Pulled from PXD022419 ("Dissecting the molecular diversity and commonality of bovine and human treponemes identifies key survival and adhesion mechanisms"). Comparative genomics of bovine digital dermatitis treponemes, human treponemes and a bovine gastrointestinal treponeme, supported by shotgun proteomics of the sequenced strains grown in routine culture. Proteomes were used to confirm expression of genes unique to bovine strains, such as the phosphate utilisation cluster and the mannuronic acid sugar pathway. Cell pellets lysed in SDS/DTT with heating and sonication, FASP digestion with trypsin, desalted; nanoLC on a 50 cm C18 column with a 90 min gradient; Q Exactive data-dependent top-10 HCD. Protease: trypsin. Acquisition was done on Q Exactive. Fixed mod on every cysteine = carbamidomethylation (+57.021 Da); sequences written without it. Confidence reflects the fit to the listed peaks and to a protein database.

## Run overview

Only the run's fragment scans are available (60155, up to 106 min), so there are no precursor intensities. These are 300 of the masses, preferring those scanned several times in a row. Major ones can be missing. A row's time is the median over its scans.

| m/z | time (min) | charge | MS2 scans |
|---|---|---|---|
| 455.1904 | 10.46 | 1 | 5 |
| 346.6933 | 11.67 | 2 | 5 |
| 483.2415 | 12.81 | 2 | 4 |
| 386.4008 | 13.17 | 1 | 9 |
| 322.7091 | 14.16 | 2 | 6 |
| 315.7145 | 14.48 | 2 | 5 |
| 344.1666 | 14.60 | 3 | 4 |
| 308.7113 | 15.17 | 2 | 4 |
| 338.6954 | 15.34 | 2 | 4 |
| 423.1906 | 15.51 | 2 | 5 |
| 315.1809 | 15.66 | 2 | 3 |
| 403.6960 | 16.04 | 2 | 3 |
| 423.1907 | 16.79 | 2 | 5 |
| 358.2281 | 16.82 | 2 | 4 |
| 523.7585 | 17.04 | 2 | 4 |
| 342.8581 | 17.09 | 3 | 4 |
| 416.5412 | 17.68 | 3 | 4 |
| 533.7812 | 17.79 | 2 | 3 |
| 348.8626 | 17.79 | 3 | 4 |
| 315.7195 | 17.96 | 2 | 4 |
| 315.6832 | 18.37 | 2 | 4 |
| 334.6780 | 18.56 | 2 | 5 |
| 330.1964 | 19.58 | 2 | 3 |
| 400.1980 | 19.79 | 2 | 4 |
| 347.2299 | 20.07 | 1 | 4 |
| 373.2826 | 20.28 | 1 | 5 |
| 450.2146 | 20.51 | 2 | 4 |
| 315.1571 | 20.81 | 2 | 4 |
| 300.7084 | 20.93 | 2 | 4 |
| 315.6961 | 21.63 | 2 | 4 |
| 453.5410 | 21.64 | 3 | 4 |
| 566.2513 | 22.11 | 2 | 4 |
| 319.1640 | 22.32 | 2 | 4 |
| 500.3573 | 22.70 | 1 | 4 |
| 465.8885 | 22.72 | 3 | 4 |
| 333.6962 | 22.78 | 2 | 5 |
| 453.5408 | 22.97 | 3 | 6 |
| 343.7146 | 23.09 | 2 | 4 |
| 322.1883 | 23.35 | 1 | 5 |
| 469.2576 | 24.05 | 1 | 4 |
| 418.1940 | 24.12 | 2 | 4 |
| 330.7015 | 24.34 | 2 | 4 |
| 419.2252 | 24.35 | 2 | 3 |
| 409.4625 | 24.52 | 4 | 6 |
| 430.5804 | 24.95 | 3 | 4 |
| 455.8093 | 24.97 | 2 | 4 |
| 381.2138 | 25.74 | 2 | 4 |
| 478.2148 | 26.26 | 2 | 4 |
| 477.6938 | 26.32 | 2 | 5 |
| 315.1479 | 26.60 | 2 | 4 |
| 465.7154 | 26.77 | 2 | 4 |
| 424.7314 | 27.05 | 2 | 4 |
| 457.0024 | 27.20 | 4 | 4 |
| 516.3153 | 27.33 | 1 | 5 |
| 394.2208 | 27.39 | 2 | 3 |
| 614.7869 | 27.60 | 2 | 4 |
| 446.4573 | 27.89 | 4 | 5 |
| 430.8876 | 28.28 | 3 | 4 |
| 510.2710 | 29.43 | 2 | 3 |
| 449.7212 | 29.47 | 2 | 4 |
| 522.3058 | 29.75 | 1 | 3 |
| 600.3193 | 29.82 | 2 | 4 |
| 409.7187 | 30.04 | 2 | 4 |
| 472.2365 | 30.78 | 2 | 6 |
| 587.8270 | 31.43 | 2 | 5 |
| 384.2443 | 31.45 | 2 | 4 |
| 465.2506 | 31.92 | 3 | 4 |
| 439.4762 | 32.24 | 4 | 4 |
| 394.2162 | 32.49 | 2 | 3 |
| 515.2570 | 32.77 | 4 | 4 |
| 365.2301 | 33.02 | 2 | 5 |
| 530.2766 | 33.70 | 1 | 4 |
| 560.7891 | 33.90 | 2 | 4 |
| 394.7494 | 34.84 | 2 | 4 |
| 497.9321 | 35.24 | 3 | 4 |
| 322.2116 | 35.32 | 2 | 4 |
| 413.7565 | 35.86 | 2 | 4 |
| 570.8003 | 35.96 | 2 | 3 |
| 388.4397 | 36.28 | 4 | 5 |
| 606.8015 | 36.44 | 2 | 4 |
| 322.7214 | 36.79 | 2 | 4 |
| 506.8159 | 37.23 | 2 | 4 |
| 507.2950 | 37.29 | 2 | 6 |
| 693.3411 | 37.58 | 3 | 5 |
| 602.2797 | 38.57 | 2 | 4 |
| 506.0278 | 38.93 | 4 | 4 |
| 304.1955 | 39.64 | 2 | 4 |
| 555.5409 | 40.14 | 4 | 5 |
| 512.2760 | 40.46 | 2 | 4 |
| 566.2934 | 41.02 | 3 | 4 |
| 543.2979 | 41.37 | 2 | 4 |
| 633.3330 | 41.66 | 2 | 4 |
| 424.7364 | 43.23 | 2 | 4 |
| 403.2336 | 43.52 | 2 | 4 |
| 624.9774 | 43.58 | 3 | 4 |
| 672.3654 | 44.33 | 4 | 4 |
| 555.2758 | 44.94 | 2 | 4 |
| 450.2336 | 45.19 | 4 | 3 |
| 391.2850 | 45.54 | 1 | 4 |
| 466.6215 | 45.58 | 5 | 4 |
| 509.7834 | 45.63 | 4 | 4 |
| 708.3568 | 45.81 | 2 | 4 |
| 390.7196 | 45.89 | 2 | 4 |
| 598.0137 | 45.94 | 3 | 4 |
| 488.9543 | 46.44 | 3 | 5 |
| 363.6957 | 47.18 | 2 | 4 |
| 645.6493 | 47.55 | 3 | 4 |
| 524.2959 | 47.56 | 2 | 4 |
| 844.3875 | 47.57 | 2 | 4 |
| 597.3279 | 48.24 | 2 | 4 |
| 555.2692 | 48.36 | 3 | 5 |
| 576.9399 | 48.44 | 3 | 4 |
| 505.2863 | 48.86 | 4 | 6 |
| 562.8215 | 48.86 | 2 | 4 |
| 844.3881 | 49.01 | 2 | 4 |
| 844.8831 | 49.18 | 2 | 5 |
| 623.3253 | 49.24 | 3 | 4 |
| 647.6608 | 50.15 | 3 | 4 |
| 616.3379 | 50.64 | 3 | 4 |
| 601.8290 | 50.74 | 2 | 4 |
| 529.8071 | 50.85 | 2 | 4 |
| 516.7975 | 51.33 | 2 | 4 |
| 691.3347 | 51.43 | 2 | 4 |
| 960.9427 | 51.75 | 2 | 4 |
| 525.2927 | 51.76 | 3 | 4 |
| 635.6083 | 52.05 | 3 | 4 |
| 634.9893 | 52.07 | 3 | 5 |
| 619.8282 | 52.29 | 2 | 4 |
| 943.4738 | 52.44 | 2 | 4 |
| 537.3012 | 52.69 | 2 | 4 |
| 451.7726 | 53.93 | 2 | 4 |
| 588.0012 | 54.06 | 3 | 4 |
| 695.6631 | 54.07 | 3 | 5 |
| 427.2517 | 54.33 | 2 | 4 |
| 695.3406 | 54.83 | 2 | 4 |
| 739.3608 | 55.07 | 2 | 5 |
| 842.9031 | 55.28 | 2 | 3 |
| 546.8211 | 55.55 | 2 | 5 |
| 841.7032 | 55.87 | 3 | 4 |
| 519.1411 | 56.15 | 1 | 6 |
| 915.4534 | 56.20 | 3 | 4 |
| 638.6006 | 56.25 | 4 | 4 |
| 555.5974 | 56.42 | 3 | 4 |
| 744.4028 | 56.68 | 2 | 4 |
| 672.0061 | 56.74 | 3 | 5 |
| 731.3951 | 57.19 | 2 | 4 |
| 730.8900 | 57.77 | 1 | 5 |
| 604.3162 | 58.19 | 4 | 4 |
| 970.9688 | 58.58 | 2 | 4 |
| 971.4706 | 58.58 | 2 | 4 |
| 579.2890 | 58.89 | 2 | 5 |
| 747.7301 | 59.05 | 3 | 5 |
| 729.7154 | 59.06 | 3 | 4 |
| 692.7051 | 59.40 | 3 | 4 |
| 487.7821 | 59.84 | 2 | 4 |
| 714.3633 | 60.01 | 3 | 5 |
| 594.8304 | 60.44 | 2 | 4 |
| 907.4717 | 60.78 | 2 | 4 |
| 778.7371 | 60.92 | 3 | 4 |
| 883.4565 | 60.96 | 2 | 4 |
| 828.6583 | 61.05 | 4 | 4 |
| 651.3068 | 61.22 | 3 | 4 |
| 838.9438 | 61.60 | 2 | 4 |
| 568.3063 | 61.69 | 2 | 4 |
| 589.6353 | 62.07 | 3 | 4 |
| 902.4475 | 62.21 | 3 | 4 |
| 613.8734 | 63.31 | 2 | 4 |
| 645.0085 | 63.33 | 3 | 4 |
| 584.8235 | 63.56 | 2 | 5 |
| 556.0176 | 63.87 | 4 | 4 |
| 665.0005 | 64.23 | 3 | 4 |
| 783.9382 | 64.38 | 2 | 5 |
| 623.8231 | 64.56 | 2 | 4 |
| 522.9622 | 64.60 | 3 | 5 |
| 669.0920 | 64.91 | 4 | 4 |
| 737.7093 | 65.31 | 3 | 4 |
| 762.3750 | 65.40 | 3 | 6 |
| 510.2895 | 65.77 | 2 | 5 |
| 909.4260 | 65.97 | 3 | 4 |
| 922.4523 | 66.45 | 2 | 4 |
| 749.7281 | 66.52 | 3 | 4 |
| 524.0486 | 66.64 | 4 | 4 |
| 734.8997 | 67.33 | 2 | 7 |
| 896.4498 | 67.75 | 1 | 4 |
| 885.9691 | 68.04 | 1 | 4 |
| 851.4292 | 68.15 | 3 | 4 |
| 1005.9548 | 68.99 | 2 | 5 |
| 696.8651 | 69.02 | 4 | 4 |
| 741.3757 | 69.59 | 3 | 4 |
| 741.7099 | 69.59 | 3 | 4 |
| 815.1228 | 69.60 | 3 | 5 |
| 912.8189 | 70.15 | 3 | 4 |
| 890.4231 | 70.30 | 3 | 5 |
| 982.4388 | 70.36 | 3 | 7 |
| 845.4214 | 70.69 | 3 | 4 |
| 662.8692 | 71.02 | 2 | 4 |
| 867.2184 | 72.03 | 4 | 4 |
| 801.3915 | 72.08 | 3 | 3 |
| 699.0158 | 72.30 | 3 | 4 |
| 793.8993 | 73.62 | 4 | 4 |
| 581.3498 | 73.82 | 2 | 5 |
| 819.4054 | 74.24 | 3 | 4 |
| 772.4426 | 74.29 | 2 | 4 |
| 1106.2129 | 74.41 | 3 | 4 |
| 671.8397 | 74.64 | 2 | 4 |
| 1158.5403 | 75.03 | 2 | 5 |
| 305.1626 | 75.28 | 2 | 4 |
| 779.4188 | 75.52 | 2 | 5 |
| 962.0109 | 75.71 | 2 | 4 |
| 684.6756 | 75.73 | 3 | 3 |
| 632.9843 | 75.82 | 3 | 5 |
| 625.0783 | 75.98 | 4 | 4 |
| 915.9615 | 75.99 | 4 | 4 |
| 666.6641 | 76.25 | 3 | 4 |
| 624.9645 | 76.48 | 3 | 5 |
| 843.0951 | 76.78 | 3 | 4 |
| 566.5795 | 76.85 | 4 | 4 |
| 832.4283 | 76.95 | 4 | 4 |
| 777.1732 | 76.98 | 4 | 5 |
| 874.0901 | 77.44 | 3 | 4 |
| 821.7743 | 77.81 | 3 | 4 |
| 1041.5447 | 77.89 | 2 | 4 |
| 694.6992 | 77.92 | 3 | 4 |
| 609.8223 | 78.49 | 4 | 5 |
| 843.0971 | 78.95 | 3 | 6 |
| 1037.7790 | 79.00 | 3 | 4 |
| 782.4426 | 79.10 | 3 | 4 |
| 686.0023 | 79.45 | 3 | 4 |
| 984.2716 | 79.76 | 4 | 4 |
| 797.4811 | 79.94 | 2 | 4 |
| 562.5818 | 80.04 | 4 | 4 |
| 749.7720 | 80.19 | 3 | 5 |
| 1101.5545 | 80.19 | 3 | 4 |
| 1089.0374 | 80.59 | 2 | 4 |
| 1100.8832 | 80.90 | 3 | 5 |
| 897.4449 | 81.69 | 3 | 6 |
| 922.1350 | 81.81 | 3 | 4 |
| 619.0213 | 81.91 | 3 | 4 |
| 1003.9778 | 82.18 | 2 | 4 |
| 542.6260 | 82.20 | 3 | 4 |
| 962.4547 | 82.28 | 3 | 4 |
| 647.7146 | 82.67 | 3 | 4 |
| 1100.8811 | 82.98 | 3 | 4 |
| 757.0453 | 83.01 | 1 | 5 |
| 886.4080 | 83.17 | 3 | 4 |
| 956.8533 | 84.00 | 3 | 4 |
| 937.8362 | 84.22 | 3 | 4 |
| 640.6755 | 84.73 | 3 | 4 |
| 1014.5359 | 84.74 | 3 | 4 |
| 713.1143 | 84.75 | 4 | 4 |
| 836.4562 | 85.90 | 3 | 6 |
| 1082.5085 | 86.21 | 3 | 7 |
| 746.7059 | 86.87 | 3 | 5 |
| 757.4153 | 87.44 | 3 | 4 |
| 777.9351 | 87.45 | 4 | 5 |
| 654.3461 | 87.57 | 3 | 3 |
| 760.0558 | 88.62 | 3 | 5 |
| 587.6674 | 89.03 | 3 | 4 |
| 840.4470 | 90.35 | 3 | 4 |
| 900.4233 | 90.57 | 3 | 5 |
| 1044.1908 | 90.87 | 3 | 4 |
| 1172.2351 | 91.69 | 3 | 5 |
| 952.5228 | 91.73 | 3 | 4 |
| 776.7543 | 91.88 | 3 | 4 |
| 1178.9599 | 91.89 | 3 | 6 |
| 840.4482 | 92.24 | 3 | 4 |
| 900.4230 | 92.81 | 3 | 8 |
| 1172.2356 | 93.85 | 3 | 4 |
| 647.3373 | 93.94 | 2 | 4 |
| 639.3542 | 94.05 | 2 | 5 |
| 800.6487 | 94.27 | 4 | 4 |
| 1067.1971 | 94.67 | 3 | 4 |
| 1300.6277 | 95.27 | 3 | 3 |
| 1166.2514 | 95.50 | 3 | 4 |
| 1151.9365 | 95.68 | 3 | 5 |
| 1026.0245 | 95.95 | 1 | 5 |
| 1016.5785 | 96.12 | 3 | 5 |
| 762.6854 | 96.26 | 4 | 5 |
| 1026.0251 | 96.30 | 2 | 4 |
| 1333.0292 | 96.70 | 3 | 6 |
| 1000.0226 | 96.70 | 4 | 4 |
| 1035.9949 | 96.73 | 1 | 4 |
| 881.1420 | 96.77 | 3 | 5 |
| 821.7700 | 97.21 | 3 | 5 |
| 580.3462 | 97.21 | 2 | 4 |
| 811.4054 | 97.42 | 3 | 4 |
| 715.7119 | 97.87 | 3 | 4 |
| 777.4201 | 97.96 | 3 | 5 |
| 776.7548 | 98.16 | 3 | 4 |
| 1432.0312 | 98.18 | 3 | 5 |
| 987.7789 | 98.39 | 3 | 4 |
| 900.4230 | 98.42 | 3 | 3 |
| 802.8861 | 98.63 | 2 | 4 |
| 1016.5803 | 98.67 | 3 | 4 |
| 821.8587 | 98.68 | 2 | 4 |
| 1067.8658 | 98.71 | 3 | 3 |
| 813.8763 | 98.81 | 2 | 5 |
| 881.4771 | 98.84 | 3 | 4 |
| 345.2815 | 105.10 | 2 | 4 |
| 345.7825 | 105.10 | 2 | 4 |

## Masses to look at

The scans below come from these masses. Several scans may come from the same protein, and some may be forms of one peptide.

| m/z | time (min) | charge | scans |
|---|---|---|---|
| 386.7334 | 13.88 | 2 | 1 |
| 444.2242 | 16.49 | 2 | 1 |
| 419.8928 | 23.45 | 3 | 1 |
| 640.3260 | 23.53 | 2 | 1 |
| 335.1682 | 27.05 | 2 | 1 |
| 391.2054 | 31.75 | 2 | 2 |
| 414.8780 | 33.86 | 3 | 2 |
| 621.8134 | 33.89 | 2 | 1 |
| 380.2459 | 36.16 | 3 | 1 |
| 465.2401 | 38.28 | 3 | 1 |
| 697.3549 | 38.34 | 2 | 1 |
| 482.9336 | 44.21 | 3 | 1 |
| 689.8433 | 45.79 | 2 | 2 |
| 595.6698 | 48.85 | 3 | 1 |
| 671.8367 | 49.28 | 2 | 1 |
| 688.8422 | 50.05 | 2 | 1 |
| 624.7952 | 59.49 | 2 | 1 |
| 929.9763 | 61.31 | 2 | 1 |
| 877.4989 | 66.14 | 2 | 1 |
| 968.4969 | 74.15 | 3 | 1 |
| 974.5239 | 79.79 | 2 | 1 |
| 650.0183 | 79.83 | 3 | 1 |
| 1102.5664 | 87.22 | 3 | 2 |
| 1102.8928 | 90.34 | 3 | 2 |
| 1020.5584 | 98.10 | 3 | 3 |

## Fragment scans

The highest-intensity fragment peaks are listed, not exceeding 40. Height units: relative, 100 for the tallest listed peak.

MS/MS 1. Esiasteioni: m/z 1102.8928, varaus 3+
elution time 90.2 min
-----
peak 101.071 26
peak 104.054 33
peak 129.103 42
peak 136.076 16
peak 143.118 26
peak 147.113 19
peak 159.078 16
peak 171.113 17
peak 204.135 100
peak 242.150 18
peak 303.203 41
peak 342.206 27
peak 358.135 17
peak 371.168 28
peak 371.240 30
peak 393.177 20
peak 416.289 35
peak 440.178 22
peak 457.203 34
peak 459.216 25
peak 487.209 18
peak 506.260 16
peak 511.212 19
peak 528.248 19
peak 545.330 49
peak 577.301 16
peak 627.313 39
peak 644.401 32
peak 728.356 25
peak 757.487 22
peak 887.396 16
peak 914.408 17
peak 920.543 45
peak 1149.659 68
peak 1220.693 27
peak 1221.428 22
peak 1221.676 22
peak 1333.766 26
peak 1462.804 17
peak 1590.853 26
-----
Assigned peaks: y1 147.113 | y2 204.135 | y3 303.203 | y4 416.289 | y5 545.330 | y6 644.401 | y7 757.487 | y8 920.543 | y10 1149.659 | y11 1220.693 | y12 1333.766 | y13 1462.804 | b2 171.113 | b6 528.248 | b7 627.313 | b8 728.356 | y1-H2O 129.103 | b6-NH3 511.212 | a2 143.118 | AS internal 159.078 | LVE internal 342.206 | N[Deamidated]GAN internal 358.135 | TQY internal 393.177 | DNVQ internal 457.203 | TQYL internal 506.260 | Imm-Q 101.071 | Imm-Y 136.076
ID: AVN[Deamidated]GANVTCTIASDNVQGAELATQYLVELVGK [0.90] / AVNGAN[Deamidated]VTCTIASDNVQGAELATQYLVELVGK [0.05]

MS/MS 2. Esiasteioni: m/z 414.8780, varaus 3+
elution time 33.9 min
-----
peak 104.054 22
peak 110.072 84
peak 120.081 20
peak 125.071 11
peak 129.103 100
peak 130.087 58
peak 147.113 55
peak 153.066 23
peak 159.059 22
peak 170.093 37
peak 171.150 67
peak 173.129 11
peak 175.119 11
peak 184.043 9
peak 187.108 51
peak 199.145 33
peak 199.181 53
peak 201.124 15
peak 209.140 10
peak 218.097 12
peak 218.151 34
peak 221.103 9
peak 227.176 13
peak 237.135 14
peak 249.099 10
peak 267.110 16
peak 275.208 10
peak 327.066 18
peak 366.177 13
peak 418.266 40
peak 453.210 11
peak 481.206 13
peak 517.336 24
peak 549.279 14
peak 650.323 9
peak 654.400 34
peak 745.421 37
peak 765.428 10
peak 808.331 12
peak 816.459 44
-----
Assigned peaks: y1 147.113 | y2 218.151 | y4 418.266 | y5 517.336 | y6 654.400 | y1-H2O 129.103 | y1-NH3 130.087 | y2-NH3 201.124 | y7-H2O 765.428 | b7-NH3 808.331 | a2 218.097 | VEH internal 366.177 | EHVS internal 453.210 | DVEH internal 481.206 | Imm-M 104.054 | Imm-H 110.072
ID: NMDVEHVSLAK [0.99]

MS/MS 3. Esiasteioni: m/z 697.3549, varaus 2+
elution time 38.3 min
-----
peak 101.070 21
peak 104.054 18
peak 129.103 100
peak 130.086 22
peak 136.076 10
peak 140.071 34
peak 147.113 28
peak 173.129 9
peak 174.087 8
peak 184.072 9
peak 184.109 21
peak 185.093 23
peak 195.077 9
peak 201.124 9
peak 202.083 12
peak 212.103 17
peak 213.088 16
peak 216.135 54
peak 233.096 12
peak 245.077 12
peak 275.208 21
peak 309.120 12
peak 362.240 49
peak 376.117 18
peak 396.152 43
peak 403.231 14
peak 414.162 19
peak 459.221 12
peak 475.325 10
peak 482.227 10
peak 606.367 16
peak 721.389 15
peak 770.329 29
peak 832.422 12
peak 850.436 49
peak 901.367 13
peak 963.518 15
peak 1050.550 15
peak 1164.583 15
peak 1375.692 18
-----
Assigned peaks: y1 147.113 | y2 275.208 | y3 362.240 | y4 475.325 | y5 606.367 | y6 721.389 | y7 850.436 | y8 963.518 | y9 1050.550 | y1-H2O 129.103 | y1-NH3 130.086 | y7-H2O 832.422 | b2-H2O 212.103 | b2-NH3 213.088 | b4-NH3 414.162 | b7-H2O 770.329 | b8-H2O 901.367 | a1 101.070 | SI-CO internal 173.129 | NS-CO internal 174.087 | NS-H2O internal 184.072 | SI internal 201.124 | NS internal 202.083 | SK internal 216.135 | ED internal 245.077 | EDM internal 376.117 | Imm-M 104.054
ID: QTNSIEDMISKK [0.99]

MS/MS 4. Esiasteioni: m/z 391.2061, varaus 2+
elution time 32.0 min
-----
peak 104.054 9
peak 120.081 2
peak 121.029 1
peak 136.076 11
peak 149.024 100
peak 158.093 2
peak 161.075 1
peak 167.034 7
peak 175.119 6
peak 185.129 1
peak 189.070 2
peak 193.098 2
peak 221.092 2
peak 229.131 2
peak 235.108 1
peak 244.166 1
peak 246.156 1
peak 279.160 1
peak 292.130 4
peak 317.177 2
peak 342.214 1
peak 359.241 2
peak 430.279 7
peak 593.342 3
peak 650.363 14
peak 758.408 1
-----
Assigned peaks: y1 175.119 | y2 246.156 | y3 359.241 | y4 430.279 | y5 593.342 | y6 650.363 | b2 189.070 | y1-NH3 158.093 | y2-NH3 229.131 | y3-NH3 342.214 | a2 161.075 | GYA internal 292.130 | Imm-M 104.054 | Imm-Y 136.076
ID: MGYALAR [0.99]

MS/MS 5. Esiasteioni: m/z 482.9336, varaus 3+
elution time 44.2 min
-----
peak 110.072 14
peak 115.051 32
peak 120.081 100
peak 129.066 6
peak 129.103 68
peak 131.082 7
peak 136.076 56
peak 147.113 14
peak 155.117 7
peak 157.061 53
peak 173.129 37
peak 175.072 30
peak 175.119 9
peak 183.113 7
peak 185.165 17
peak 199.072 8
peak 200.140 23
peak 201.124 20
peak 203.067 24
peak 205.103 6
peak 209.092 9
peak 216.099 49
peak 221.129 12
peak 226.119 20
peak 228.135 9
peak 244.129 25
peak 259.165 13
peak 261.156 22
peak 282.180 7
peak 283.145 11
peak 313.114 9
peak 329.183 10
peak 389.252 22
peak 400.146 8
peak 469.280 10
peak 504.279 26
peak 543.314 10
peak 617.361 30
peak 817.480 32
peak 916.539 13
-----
Assigned peaks: y1 147.113 | y2 261.156 | y2^2+ 131.082 | y3 389.252 | y4 504.279 | y5 617.361 | y7 817.480 | b2 203.067 | y1-H2O 129.103 | y2-NH3 244.129 | b4-H2O 400.146 | a2 175.072 | TNI internal 329.183
ID: SDTNIVSIIDKNK [0.99]

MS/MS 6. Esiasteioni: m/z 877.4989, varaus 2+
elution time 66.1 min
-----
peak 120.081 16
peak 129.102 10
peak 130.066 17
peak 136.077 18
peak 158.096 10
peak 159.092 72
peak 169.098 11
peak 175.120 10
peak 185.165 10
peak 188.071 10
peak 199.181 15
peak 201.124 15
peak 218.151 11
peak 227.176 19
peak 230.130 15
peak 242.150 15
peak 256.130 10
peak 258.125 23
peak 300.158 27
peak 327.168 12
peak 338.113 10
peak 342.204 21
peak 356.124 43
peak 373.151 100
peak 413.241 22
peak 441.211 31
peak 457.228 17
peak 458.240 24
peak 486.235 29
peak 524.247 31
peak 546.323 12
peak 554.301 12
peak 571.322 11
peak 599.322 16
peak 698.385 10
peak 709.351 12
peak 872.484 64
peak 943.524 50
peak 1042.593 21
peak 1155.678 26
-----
Assigned peaks: y2 218.151 | y5 546.323 | y9 872.484 | y10 943.524 | y11 1042.593 | y12 1155.678 | b2 258.125 | b3 373.151 | b4 486.235 | b5 599.322 | y1-H2O 129.102 | y2-NH3 201.124 | a2 230.130 | a4 458.240 | a5 571.322 | AP internal 169.098 | LI-CO internal 199.181 | LI internal 227.176 | PAS internal 256.130 | ADL internal 300.158 | APAS internal 327.168 | DLI internal 342.204 | ADLI internal 413.241 | PASAN internal 441.211 | Imm-W 159.092
ID: WADLILVAPASANTIAK [0.99]

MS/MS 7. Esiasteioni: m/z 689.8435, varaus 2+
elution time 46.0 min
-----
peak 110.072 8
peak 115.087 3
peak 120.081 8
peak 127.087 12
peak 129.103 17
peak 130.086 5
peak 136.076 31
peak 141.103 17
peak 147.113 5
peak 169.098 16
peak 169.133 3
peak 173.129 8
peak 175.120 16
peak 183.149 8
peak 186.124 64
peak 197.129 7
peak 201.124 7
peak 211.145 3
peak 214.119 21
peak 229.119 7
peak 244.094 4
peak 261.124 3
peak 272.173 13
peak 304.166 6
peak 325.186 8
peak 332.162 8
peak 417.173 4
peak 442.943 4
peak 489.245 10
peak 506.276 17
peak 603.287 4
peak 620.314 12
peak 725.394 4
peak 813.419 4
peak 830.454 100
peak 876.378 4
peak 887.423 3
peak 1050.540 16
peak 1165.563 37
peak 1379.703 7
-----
Assigned peaks: no assignments
ID: unidentified

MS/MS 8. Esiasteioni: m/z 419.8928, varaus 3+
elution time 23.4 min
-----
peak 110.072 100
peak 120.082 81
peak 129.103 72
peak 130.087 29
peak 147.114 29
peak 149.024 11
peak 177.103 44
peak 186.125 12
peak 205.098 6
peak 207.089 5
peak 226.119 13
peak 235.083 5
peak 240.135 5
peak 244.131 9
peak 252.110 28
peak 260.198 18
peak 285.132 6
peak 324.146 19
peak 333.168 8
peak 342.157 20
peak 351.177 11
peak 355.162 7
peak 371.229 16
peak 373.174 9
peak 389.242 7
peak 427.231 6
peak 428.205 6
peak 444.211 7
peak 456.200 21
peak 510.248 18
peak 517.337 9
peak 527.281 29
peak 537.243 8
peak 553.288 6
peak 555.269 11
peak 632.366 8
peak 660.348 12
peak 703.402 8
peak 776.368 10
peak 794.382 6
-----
Assigned peaks: y1 147.114 | y2 260.198 | y3 389.242 | y4 517.337 | y5 632.366 | y6 703.402 | b2 205.098 | b3 342.157 | b4 456.200 | b5 555.269 | y1-H2O 129.103 | y1-NH3 130.087 | y3-H2O 371.229 | b3-H2O 324.146 | a2 177.103 | a4 428.205 | DK internal 244.131 | HN internal 252.110 | HNV internal 351.177 | DKE-H2O internal 355.162 | DKE internal 373.174 | ADKE internal 444.211 | Imm-H 110.072 | Imm-F 120.082
ID: GFHNVADKELK [0.99]

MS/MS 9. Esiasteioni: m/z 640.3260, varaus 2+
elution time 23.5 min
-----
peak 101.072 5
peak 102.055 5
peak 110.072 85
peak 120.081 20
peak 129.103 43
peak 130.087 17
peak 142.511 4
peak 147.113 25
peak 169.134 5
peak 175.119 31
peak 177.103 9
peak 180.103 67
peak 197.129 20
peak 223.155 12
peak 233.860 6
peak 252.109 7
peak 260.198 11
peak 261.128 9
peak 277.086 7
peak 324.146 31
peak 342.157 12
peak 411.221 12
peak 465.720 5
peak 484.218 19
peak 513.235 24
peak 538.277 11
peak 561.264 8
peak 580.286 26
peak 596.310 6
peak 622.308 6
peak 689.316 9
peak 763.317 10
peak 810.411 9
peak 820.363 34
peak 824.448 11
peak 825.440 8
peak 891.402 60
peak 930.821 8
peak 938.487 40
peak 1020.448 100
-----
Against scan 8, the neutral mass is about 21.98 Da heavier. The peaks in common include scan 8's b3, y1 and y2.
Assigned peaks: y1 147.113 | y2 260.198 | y7 824.448 | y8 938.487 | y9^2+ 538.277 | b3 342.157 | b7 763.317 | b8 891.402 | b9 1020.448 | y1-H2O 129.103 | y1-NH3 130.087 | b3-H2O 324.146 | a2 177.103 | HN internal 252.109 | Imm-E 102.055 | Imm-H 110.072 | Imm-F 120.081
ID: GFHNVADKELK, carrying a sodium ion in place of a proton (+21.982 Da) at an undetermined site [0.90]

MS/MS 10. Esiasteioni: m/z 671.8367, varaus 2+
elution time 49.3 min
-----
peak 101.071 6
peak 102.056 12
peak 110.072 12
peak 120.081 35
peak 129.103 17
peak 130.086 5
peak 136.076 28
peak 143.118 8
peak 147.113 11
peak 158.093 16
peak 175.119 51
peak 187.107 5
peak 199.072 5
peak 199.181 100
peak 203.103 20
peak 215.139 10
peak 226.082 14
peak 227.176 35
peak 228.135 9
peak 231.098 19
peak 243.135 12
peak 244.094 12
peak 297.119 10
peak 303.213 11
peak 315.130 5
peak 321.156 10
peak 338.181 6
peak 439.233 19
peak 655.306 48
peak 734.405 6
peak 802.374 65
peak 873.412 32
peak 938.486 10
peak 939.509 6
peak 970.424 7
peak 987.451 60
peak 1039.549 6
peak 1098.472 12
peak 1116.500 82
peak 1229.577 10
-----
Assigned peaks: y1 175.119 | y2 338.181 | y3 439.233 | y5 655.306 | y6 802.374 | y7 873.412 | y8 987.451 | y9 1116.500 | y10 1229.577 | b2 227.176 | y1-NH3 158.093 | y2-NH3 321.156 | y8-NH3 970.424 | y9-H2O 1098.472 | a2 199.181 | ET-CO internal 203.103 | LE-CO internal 215.139 | EN-H2O internal 226.082 | ET internal 231.098 | LE internal 243.135 | EN internal 244.094 | ENA-H2O internal 297.119 | ENA internal 315.130 | Imm-E 102.056 | Imm-F 120.081 | Imm-Y 136.076
ID: LLENAFSETYR [0.99]

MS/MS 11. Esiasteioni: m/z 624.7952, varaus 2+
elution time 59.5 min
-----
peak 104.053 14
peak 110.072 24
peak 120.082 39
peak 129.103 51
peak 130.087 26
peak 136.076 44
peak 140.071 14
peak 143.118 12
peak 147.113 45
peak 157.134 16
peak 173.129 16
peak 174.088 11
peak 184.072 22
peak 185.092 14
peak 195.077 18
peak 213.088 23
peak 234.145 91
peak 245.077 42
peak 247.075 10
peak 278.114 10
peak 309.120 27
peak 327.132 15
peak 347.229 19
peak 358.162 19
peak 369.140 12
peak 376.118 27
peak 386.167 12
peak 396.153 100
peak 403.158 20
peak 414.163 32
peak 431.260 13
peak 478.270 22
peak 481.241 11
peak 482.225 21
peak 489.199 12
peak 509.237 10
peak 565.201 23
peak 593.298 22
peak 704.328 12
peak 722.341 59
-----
Assigned peaks: y1 147.113 | y2 234.145 | y3 347.229 | y4 478.270 | y5 593.298 | y6 722.341 | b2 213.088 | b3 327.132 | b4 414.163 | y1-H2O 129.103 | y1-NH3 130.087 | y6-H2O 704.328 | b2-H2O 195.077 | b3-H2O 309.120 | b4-H2O 396.153 | b5-H2O 509.237 | a2 185.092 | a4 386.167 | ED internal 245.077 | DM internal 247.075 | IED internal 358.162 | EDM internal 376.118 | IEDM internal 489.199 | Imm-M 104.053
ID: [Gln->pyro-Glu]-QTNSIEDMISK [0.99]

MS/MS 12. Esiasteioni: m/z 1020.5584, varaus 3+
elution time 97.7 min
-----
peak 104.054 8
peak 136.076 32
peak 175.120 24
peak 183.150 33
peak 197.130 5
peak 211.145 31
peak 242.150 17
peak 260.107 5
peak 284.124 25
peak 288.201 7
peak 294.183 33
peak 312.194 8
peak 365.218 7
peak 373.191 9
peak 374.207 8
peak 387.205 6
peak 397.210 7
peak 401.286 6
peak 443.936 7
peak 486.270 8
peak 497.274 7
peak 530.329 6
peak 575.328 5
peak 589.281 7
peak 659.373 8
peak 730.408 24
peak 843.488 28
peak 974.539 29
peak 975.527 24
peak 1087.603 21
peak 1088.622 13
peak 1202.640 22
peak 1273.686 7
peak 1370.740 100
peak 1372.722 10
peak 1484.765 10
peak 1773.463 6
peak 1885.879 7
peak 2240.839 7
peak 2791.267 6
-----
Assigned peaks: no assignments
ID: unassigned
Seems to contain ions of: IGAMLSFVPIYPLTANPADIMLAEELIR, 3+, precursor 1020.22. Ions: y1 175.120 | b3 242.150 | y2 288.201 | b4 373.191 | y3 401.286 | y4 530.329 | y5 659.373 | y6 730.408 | y7 843.488 | y8 974.539 | y10 1202.640 | y11 1273.686 | y12 1370.740

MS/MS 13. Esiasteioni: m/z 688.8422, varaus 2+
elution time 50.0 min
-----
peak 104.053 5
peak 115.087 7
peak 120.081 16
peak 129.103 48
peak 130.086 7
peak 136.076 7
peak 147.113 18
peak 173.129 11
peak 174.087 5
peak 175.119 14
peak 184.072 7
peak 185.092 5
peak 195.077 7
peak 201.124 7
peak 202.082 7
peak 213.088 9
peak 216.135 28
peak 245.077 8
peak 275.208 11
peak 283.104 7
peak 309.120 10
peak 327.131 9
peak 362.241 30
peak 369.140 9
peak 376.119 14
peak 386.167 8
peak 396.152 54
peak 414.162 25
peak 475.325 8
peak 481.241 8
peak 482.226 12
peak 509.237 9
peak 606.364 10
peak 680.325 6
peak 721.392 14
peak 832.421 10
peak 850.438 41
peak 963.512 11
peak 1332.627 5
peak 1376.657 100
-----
Against scan 3, this peptide measures about 17.03 Da lighter. Recurring here: scan 3's y1, y2, y3, y4, y5, y6, y7 and y8.
Assigned peaks: y1 147.113 | y2 275.208 | y3 362.241 | y4 475.325 | y5 606.364 | y6 721.392 | y7 850.438 | y8 963.512 | b2 213.088 | b3 327.131 | b4 414.162 | y1-H2O 129.103 | y1-NH3 130.086 | y7-H2O 832.421 | b2-H2O 195.077 | b3-H2O 309.120 | b4-H2O 396.152 | b5-H2O 509.237 | a2 185.092 | a4 386.167 | prec-NH3^2+ 680.325 | SI-CO internal 173.129 | NS-CO internal 174.087 | NS-H2O internal 184.072 | SI internal 201.124 | NS internal 202.082 | SK internal 216.135 | ED internal 245.077 | EDM internal 376.119 | Imm-M 104.053
ID: [Gln->pyro-Glu]-QTNSIEDMISKK [0.99]

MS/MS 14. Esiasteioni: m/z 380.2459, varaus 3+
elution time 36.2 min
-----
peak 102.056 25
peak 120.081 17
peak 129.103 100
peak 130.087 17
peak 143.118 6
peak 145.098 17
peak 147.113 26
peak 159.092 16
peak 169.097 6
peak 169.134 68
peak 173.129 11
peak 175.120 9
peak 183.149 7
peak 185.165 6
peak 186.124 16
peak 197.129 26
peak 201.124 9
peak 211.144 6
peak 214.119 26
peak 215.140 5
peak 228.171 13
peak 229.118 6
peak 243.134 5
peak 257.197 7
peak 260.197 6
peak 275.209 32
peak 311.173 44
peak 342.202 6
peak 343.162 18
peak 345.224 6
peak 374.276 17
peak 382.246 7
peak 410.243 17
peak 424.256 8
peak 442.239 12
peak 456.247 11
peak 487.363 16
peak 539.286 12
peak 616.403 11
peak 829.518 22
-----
Assigned peaks: y1 147.113 | y2 275.209 | y3 374.276 | y4 487.363 | y5 616.403 | y7 829.518 | b2 211.144 | b4 424.256 | y1-H2O 129.103 | y1-NH3 130.087 | y2-H2O 257.197 | a2 183.149 | PVN internal 311.173 | VEL internal 342.202 | NVE internal 343.162 | PVNV internal 410.243 | NVEL internal 456.247 | PVNVE internal 539.286 | Imm-E 102.056
ID: IPVNVELVKK [0.99]

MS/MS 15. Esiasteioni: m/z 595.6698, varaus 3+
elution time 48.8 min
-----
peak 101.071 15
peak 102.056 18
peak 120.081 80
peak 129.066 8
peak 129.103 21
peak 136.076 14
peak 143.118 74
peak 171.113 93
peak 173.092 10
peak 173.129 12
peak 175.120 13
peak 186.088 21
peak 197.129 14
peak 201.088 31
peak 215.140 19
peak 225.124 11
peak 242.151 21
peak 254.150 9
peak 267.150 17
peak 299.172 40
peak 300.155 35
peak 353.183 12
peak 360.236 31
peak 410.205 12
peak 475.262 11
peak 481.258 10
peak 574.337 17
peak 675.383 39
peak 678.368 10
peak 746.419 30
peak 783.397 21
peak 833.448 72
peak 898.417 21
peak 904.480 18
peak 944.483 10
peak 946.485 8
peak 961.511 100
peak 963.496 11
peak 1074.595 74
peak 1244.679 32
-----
Assigned peaks: y3 360.236 | y4 475.262 | y5 574.337 | y6 675.383 | y7 746.419 | y8 833.448 | y9 904.480 | y10 961.511 | y10^2+ 481.258 | y11 1074.595 | b2 171.113 | b3 300.155 | y1-H2O 129.103 | y10-NH3 944.483 | y14-NH3^2+ 678.368 | a2 143.118 | GA internal 129.066 | AT internal 173.092 | QG internal 186.088 | AE internal 201.088 | LQ internal 242.151 | LQG internal 299.172 | Imm-Q 101.071 | Imm-E 102.056
ID: VAELQGILGASATVDRGK [0.99]

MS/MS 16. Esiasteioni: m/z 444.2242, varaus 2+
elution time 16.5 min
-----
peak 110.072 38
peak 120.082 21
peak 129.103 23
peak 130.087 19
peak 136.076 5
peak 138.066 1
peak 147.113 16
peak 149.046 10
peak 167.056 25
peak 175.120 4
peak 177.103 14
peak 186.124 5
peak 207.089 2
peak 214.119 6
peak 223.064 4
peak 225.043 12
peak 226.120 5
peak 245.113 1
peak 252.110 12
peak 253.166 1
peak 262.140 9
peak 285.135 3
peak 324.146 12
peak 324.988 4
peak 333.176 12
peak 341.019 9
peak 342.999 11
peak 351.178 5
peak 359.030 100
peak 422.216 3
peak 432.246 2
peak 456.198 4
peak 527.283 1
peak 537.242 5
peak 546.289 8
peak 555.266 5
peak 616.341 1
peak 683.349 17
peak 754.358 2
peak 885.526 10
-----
Relative to scan 8, this peptide measures about 370.22 Da lighter. Shared peaks include scan 8's b4, b5 and y1. Shifted by that mass: scan 8's y5 to 262.140 (y2 here), y6 to 333.176 (y3 here).
Assigned peaks: y1 147.113 | y2 262.140 | y3 333.176 | y4 432.246 | y5 546.289 | y6 683.349 | b4 456.198 | b5 555.266 | y1-H2O 129.103 | y1-NH3 130.087 | y2-NH3 245.113 | b3-H2O 324.146 | a2 177.103 | HNV internal 351.178 | HNVA internal 422.216 | Imm-H 110.072 | Imm-F 120.082
ID: GFHNVADK [0.99]

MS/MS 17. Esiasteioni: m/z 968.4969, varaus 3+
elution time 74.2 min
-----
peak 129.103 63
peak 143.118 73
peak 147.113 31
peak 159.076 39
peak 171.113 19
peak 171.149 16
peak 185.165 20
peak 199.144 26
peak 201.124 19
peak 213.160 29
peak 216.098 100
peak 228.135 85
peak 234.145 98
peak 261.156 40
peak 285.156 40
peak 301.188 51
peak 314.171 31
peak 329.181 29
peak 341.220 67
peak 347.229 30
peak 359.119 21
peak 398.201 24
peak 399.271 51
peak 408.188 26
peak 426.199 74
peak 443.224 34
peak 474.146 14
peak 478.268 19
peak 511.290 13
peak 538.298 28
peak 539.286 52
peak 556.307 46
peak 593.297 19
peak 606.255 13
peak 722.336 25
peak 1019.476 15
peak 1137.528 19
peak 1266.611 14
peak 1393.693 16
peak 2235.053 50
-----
Compared with scan 11, the neutral mass is about 1654.89 Da heavier. Shared peaks include that scan's y1, y2, y3, y4, y5 and y6.
Assigned peaks: y1 147.113 | y2 234.145 | y3 347.229 | y4 478.268 | y5 593.297 | y6 722.336 | y10 1137.528 | y12 1393.693 | y21 2235.053 | b2 159.076 | b3 216.098 | b4 329.181 | b5 443.224 | b6 556.307 | y1-H2O 129.103 | y9-NH3 1019.476 | b5-NH3 426.199 | b6-H2O 538.298 | b6-NH3 539.286 | a4 301.188 | GI-CO internal 143.118 | GI internal 171.113 | VV-CO internal 171.149 | IV-CO internal 185.165 | VV internal 199.144 | SI internal 201.124 | IV internal 213.160 | IN internal 228.135 | GIN internal 285.156 | VVD internal 314.171 | INL internal 341.220 | DAGD internal 359.119
ID: SAGINLIVVDAGDDVAKQTNSIEDMISK [0.99]

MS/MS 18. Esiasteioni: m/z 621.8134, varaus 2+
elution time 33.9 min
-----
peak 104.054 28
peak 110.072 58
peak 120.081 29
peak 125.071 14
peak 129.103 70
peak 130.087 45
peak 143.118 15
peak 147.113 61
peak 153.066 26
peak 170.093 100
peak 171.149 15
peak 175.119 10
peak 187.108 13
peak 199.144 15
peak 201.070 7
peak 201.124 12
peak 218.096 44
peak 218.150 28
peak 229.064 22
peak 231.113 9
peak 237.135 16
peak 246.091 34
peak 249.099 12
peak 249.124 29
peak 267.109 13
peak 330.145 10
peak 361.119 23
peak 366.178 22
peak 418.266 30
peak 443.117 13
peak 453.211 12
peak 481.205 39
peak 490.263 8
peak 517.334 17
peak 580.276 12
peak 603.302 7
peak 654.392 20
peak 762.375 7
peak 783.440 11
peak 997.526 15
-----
The same neutral mass as scan 2, in a different charge state and at about the same time. The peaks in common include that scan's y1, y2, y4, y5 and y6.
Assigned peaks: y1 147.113 | y2 218.150 | y4 418.266 | y5 517.334 | y6 654.392 | y7 783.440 | y9 997.526 | b2 246.091 | b3 361.119 | y1-H2O 129.103 | y1-NH3 130.087 | y2-NH3 201.124 | y9-H2O^2+ 490.263 | b2-NH3 229.064 | a2 218.096 | VS internal 187.108 | HV internal 237.135 | EH-H2O internal 249.099 | EH internal 267.109 | VEH internal 366.178 | EHVS internal 453.211 | DVEH internal 481.205 | Imm-M 104.054 | Imm-H 110.072
ID: NMDVEHVSLAK [0.99]

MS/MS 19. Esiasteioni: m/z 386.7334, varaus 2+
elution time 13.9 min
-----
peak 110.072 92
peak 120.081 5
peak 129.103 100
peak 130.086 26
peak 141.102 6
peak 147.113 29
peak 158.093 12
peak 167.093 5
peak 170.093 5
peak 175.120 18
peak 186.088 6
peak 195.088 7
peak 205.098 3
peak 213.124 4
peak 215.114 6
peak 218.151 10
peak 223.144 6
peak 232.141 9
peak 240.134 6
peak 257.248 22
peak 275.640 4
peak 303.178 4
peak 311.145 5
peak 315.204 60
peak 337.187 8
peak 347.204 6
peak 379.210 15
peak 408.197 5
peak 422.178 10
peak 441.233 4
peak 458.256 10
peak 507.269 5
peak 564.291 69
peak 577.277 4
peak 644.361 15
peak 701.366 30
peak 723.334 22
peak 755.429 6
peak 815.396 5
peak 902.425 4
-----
Assigned peaks: y1 147.113 | y2 218.151 | y3 315.204 | y6 644.361 | b4 458.256 | y1-H2O 129.103 | y1-NH3 130.086 | b2-H2O 240.134 | b4-NH3 441.233
ID: KESIPAK [0.99]
Likely also present: KQSGGHGQFGR, 3+, precursor 386.87. Ions: y1 175.120 | y2 232.141 | y3 379.210 | y4 507.269 | y5 564.291 | y8 815.396 | y9 902.425

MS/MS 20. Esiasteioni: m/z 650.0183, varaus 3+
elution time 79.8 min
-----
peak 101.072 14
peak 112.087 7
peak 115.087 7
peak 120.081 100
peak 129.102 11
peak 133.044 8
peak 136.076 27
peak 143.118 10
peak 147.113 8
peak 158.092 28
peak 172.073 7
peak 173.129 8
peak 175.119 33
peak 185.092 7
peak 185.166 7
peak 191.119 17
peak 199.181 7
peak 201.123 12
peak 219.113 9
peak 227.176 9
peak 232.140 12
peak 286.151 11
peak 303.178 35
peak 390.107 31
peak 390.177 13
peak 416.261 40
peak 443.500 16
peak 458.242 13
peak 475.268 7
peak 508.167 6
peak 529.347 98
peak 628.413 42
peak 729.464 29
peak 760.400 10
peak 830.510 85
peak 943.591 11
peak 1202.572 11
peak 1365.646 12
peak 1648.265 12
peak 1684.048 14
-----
Assigned peaks: y1 175.119 | y2 232.140 | y3 303.178 | y4 416.261 | y5 529.347 | y6 628.413 | y7 729.464 | y8 830.510 | y9 943.591 | b2 219.113 | b4 390.177 | y1-NH3 158.092 | y3-NH3 286.151 | a2 191.119 | NG internal 172.073 | TV-CO internal 173.129 | LL-CO internal 199.181 | TV internal 201.123 | LL internal 227.176 | CDN internal 390.107 | Imm-R-NH3 112.087 | Imm-F 120.081 | Imm-C(cam) 133.044
ID: FANGICDNLLTTVLLAGR [0.99]

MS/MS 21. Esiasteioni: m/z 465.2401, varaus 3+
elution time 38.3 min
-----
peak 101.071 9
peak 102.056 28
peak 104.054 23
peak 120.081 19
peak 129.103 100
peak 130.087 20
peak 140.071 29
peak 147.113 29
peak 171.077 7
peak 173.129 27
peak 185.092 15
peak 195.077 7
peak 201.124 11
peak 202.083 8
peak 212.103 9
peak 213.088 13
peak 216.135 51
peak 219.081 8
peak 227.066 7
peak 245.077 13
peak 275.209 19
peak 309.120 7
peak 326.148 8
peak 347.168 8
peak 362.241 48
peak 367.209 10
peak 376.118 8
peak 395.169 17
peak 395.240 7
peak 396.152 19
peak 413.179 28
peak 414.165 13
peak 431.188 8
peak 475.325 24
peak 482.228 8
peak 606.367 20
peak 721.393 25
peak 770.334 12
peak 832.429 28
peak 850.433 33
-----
Same neutral mass as scan 3, in a different charge state and at about the same time. The peaks in common include that scan's y1, y2, y3, y4, y5, y6 and y7.
Assigned peaks: y1 147.113 | y2 275.209 | y3 362.241 | y4 475.325 | y5 606.367 | y6 721.393 | y7 850.433 | b4 431.188 | y1-H2O 129.103 | y1-NH3 130.087 | y7-H2O 832.429 | b2-H2O 212.103 | b2-NH3 213.088 | b3-H2O 326.148 | b4-H2O 413.179 | b4-NH3 414.165 | b7-H2O 770.334 | a1 101.071 | SI-CO internal 173.129 | SI internal 201.124 | NS internal 202.083 | SK internal 216.135 | ED-H2O internal 227.066 | ED internal 245.077 | EDM internal 376.118 | Imm-E 102.056 | Imm-M 104.054
ID: QTNSIEDMISKK [0.99]

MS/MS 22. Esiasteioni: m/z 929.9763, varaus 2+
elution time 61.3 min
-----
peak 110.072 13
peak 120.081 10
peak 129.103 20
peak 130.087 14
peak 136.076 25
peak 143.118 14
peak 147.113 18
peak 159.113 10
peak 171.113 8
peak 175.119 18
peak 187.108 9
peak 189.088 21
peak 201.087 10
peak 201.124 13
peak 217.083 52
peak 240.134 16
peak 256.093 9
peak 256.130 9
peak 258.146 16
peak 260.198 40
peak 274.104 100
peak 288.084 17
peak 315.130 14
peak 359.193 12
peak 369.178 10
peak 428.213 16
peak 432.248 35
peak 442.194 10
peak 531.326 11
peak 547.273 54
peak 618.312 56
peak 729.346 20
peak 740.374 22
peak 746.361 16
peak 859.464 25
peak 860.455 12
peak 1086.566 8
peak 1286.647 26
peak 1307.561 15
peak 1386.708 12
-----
Assigned peaks: y1 147.113 | y2 260.198 | y4 432.248 | y5 547.273 | y6 618.312 | y7 746.361 | y8 859.464 | y10 1086.566 | y12 1286.647 | b2 217.083 | b3 274.104 | y1-H2O 129.103 | y1-NH3 130.087 | y7-NH3 729.346 | b3-H2O 256.093 | b4-H2O 369.178 | a2 189.088 | GL-CO internal 143.118 | SV-CO internal 159.113 | GL internal 171.113 | SV internal 187.108 | AE internal 201.087 | LS internal 201.124 | GLS-H2O internal 240.134 | GLS internal 258.146 | N[Deamidated]GD internal 288.084 | AEN internal 315.130 | AENI internal 428.213
ID: SEGLSVAENILQAN[Deamidated]GDIK [0.99]

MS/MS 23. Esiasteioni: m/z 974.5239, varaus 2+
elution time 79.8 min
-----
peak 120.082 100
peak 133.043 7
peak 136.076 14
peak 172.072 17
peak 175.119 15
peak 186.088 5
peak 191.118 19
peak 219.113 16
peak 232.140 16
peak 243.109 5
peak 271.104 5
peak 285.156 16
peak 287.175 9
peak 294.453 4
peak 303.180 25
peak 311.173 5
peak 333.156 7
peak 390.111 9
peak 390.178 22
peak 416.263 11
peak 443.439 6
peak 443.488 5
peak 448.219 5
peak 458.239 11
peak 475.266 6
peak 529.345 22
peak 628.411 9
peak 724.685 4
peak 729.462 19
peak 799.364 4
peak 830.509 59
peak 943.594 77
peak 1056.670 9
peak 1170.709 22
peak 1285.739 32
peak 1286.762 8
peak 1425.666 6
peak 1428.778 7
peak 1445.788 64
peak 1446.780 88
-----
Same neutral mass as scan 20, in a different charge state and at about the same time. Shared peaks include that scan's y2, y3, y4, y5, y6, y7, y8 and y9.
Assigned peaks: y1 175.119 | y2 232.140 | y3 303.180 | y4 416.263 | y5 529.345 | y6 628.411 | y7 729.462 | y8 830.509 | y9 943.594 | y10 1056.670 | y11 1170.709 | y12 1285.739 | y13 1445.788 | b2 219.113 | b3 333.156 | b4 390.178 | a2 191.118 | NG internal 172.072 | AN internal 186.088 | ANG internal 243.109 | NGI internal 285.156 | Imm-F 120.082 | Imm-C(cam) 133.043 | y13 M+1 1446.780
ID: FANGICDNLLTTVLLAGR [0.99]

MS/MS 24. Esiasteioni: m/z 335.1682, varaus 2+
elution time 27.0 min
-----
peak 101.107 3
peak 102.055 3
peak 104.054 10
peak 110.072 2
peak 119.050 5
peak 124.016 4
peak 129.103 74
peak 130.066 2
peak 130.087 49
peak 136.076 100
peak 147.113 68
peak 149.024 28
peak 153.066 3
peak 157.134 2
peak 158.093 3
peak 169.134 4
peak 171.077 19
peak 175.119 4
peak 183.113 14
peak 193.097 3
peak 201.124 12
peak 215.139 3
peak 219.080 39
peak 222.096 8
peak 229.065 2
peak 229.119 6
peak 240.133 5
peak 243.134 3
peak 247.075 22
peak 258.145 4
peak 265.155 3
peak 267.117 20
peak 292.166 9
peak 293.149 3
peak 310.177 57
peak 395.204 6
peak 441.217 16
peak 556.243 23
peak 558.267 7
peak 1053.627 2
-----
Assigned peaks: no assignments
ID: none found

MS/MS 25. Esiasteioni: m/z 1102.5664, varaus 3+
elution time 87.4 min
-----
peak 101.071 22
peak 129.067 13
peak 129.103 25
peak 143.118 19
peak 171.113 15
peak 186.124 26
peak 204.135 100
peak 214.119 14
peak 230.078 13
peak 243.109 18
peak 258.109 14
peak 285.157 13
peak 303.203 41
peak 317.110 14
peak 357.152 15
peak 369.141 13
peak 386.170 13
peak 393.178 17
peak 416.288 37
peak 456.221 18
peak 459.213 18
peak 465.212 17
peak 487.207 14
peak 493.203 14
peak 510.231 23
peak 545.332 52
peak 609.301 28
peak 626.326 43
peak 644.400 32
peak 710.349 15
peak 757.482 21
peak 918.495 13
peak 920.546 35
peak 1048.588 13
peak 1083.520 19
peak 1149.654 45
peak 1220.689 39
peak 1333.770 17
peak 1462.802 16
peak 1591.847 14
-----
Against scan 1, this peptide measures about 0.98 Da lighter. Recurring here: scan 1's y5, y6, y7, y8, y10, y11, y12 and y13. Moved by the same mass: scan 1's b7 to 626.326.
Assigned peaks: y2 204.135 | y3 303.203 | y4 416.288 | y5 545.332 | y6 644.400 | y7 757.482 | y8 920.546 | y10 1149.654 | y11 1220.689 | y12 1333.770 | y13 1462.802 | b2 171.113 | b3 285.157 | b7 626.326 | y1-H2O 129.103 | y2-H2O 186.124 | b6-NH3 510.231 | b7-NH3 609.301 | b8-NH3 710.349 | b11-H2O 1083.520 | a2 143.118 | GA internal 129.067 | VN internal 214.119 | DN internal 230.078 | NGA internal 243.109 | GAE internal 258.109 | SDN internal 317.110 | NGAN internal 357.152 | QGAE internal 386.170 | TQY internal 393.178 | Imm-Q 101.071
ID: AVNGANVTCTIASDNVQGAELATQYLVELVGK [0.90]

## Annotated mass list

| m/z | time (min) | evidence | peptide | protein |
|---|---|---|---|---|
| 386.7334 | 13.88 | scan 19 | KESIPAK | D-ribose ABC transporter substrate-binding protein (A0AAE6M819) |
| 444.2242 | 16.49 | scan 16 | GFHNVADK | D-ribose ABC transporter substrate-binding protein (A0AAE6M819) |
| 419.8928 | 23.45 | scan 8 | GFHNVADKELK | D-ribose ABC transporter substrate-binding protein (A0AAE6M819) |
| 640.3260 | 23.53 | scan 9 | GFHNVADKELK plus a sodium ion in place of a proton (+21.982 Da), site not determined | D-ribose ABC transporter substrate-binding protein (A0AAE6M819) |
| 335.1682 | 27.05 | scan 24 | not assigned | - |
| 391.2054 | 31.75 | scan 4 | MGYALAR | coaBC |
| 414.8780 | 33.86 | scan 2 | NMDVEHVSLAK | coaBC |
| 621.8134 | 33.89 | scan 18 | NMDVEHVSLAK | coaBC |
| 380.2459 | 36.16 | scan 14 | IPVNVELVKK | D-ribose ABC transporter substrate-binding protein (A0AAE6M819) |
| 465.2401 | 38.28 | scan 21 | QTNSIEDMISKK | D-ribose ABC transporter substrate-binding protein (A0AAE6M819) |
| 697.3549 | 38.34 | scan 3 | QTNSIEDMISKK | D-ribose ABC transporter substrate-binding protein (A0AAE6M819) |
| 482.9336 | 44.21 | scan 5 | SDTNIVSIIDKNK | coaBC |
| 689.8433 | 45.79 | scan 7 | not assigned | - |
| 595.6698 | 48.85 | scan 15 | VAELQGILGASATVDRGK | D-ribose ABC transporter substrate-binding protein (A0AAE6M819) |
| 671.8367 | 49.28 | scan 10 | LLENAFSETYR | Methyltransferase (A0AAE6IX92) |
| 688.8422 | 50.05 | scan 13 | [Gln->pyro-Glu]-QTNSIEDMISKK | D-ribose ABC transporter substrate-binding protein (A0AAE6M819) |
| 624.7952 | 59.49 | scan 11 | [Gln->pyro-Glu]-QTNSIEDMISK | D-ribose ABC transporter substrate-binding protein (A0AAE6M819) |
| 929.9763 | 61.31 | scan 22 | SEGLSVAENILQAN[Deamidated]GDIK | D-ribose ABC transporter substrate-binding protein (A0AAE6M819) |
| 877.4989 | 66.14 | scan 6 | WADLILVAPASANTIAK | coaBC |
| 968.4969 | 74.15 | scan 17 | SAGINLIVVDAGDDVAKQTNSIEDMISK | D-ribose ABC transporter substrate-binding protein (A0AAE6M819) |
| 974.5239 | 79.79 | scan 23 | FANGICDNLLTTVLLAGR | coaBC |
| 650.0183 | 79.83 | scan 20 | FANGICDNLLTTVLLAGR | coaBC |
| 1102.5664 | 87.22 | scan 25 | AVNGANVTCTIASDNVQGAELATQYLVELVGK | D-ribose ABC transporter substrate-binding protein (A0AAE6M819) |
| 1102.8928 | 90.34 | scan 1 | AVN[Deamidated]GANVTCTIASDNVQGAELATQYLVELVGK (site uncertain) | D-ribose ABC transporter substrate-binding protein (A0AAE6M819) |
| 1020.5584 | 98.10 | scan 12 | not assigned | - |

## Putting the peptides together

- Scans 1, 3, 8, 9, 11, 13, 14, 15, 16, 17, 19, 21, 22 and 25: 10 peptides of D-ribose ABC transporter substrate-binding protein (FUT82_10675, A0AAE6M819, Treponema phagedenis). These scans cover residues 57-85, 119-150, 154-182, 194-211 and 280-296 of its 297 residues.
- Scans 2, 4, 5, 6, 18, 20 and 23: 5 peptides of Coenzyme A biosynthesis bifunctional protein CoaBC (coaBC, A0A0B7GVH2, Treponema phagedenis). These scans cover residues 69-114, 214-220 and 364-376 of its 401 residues.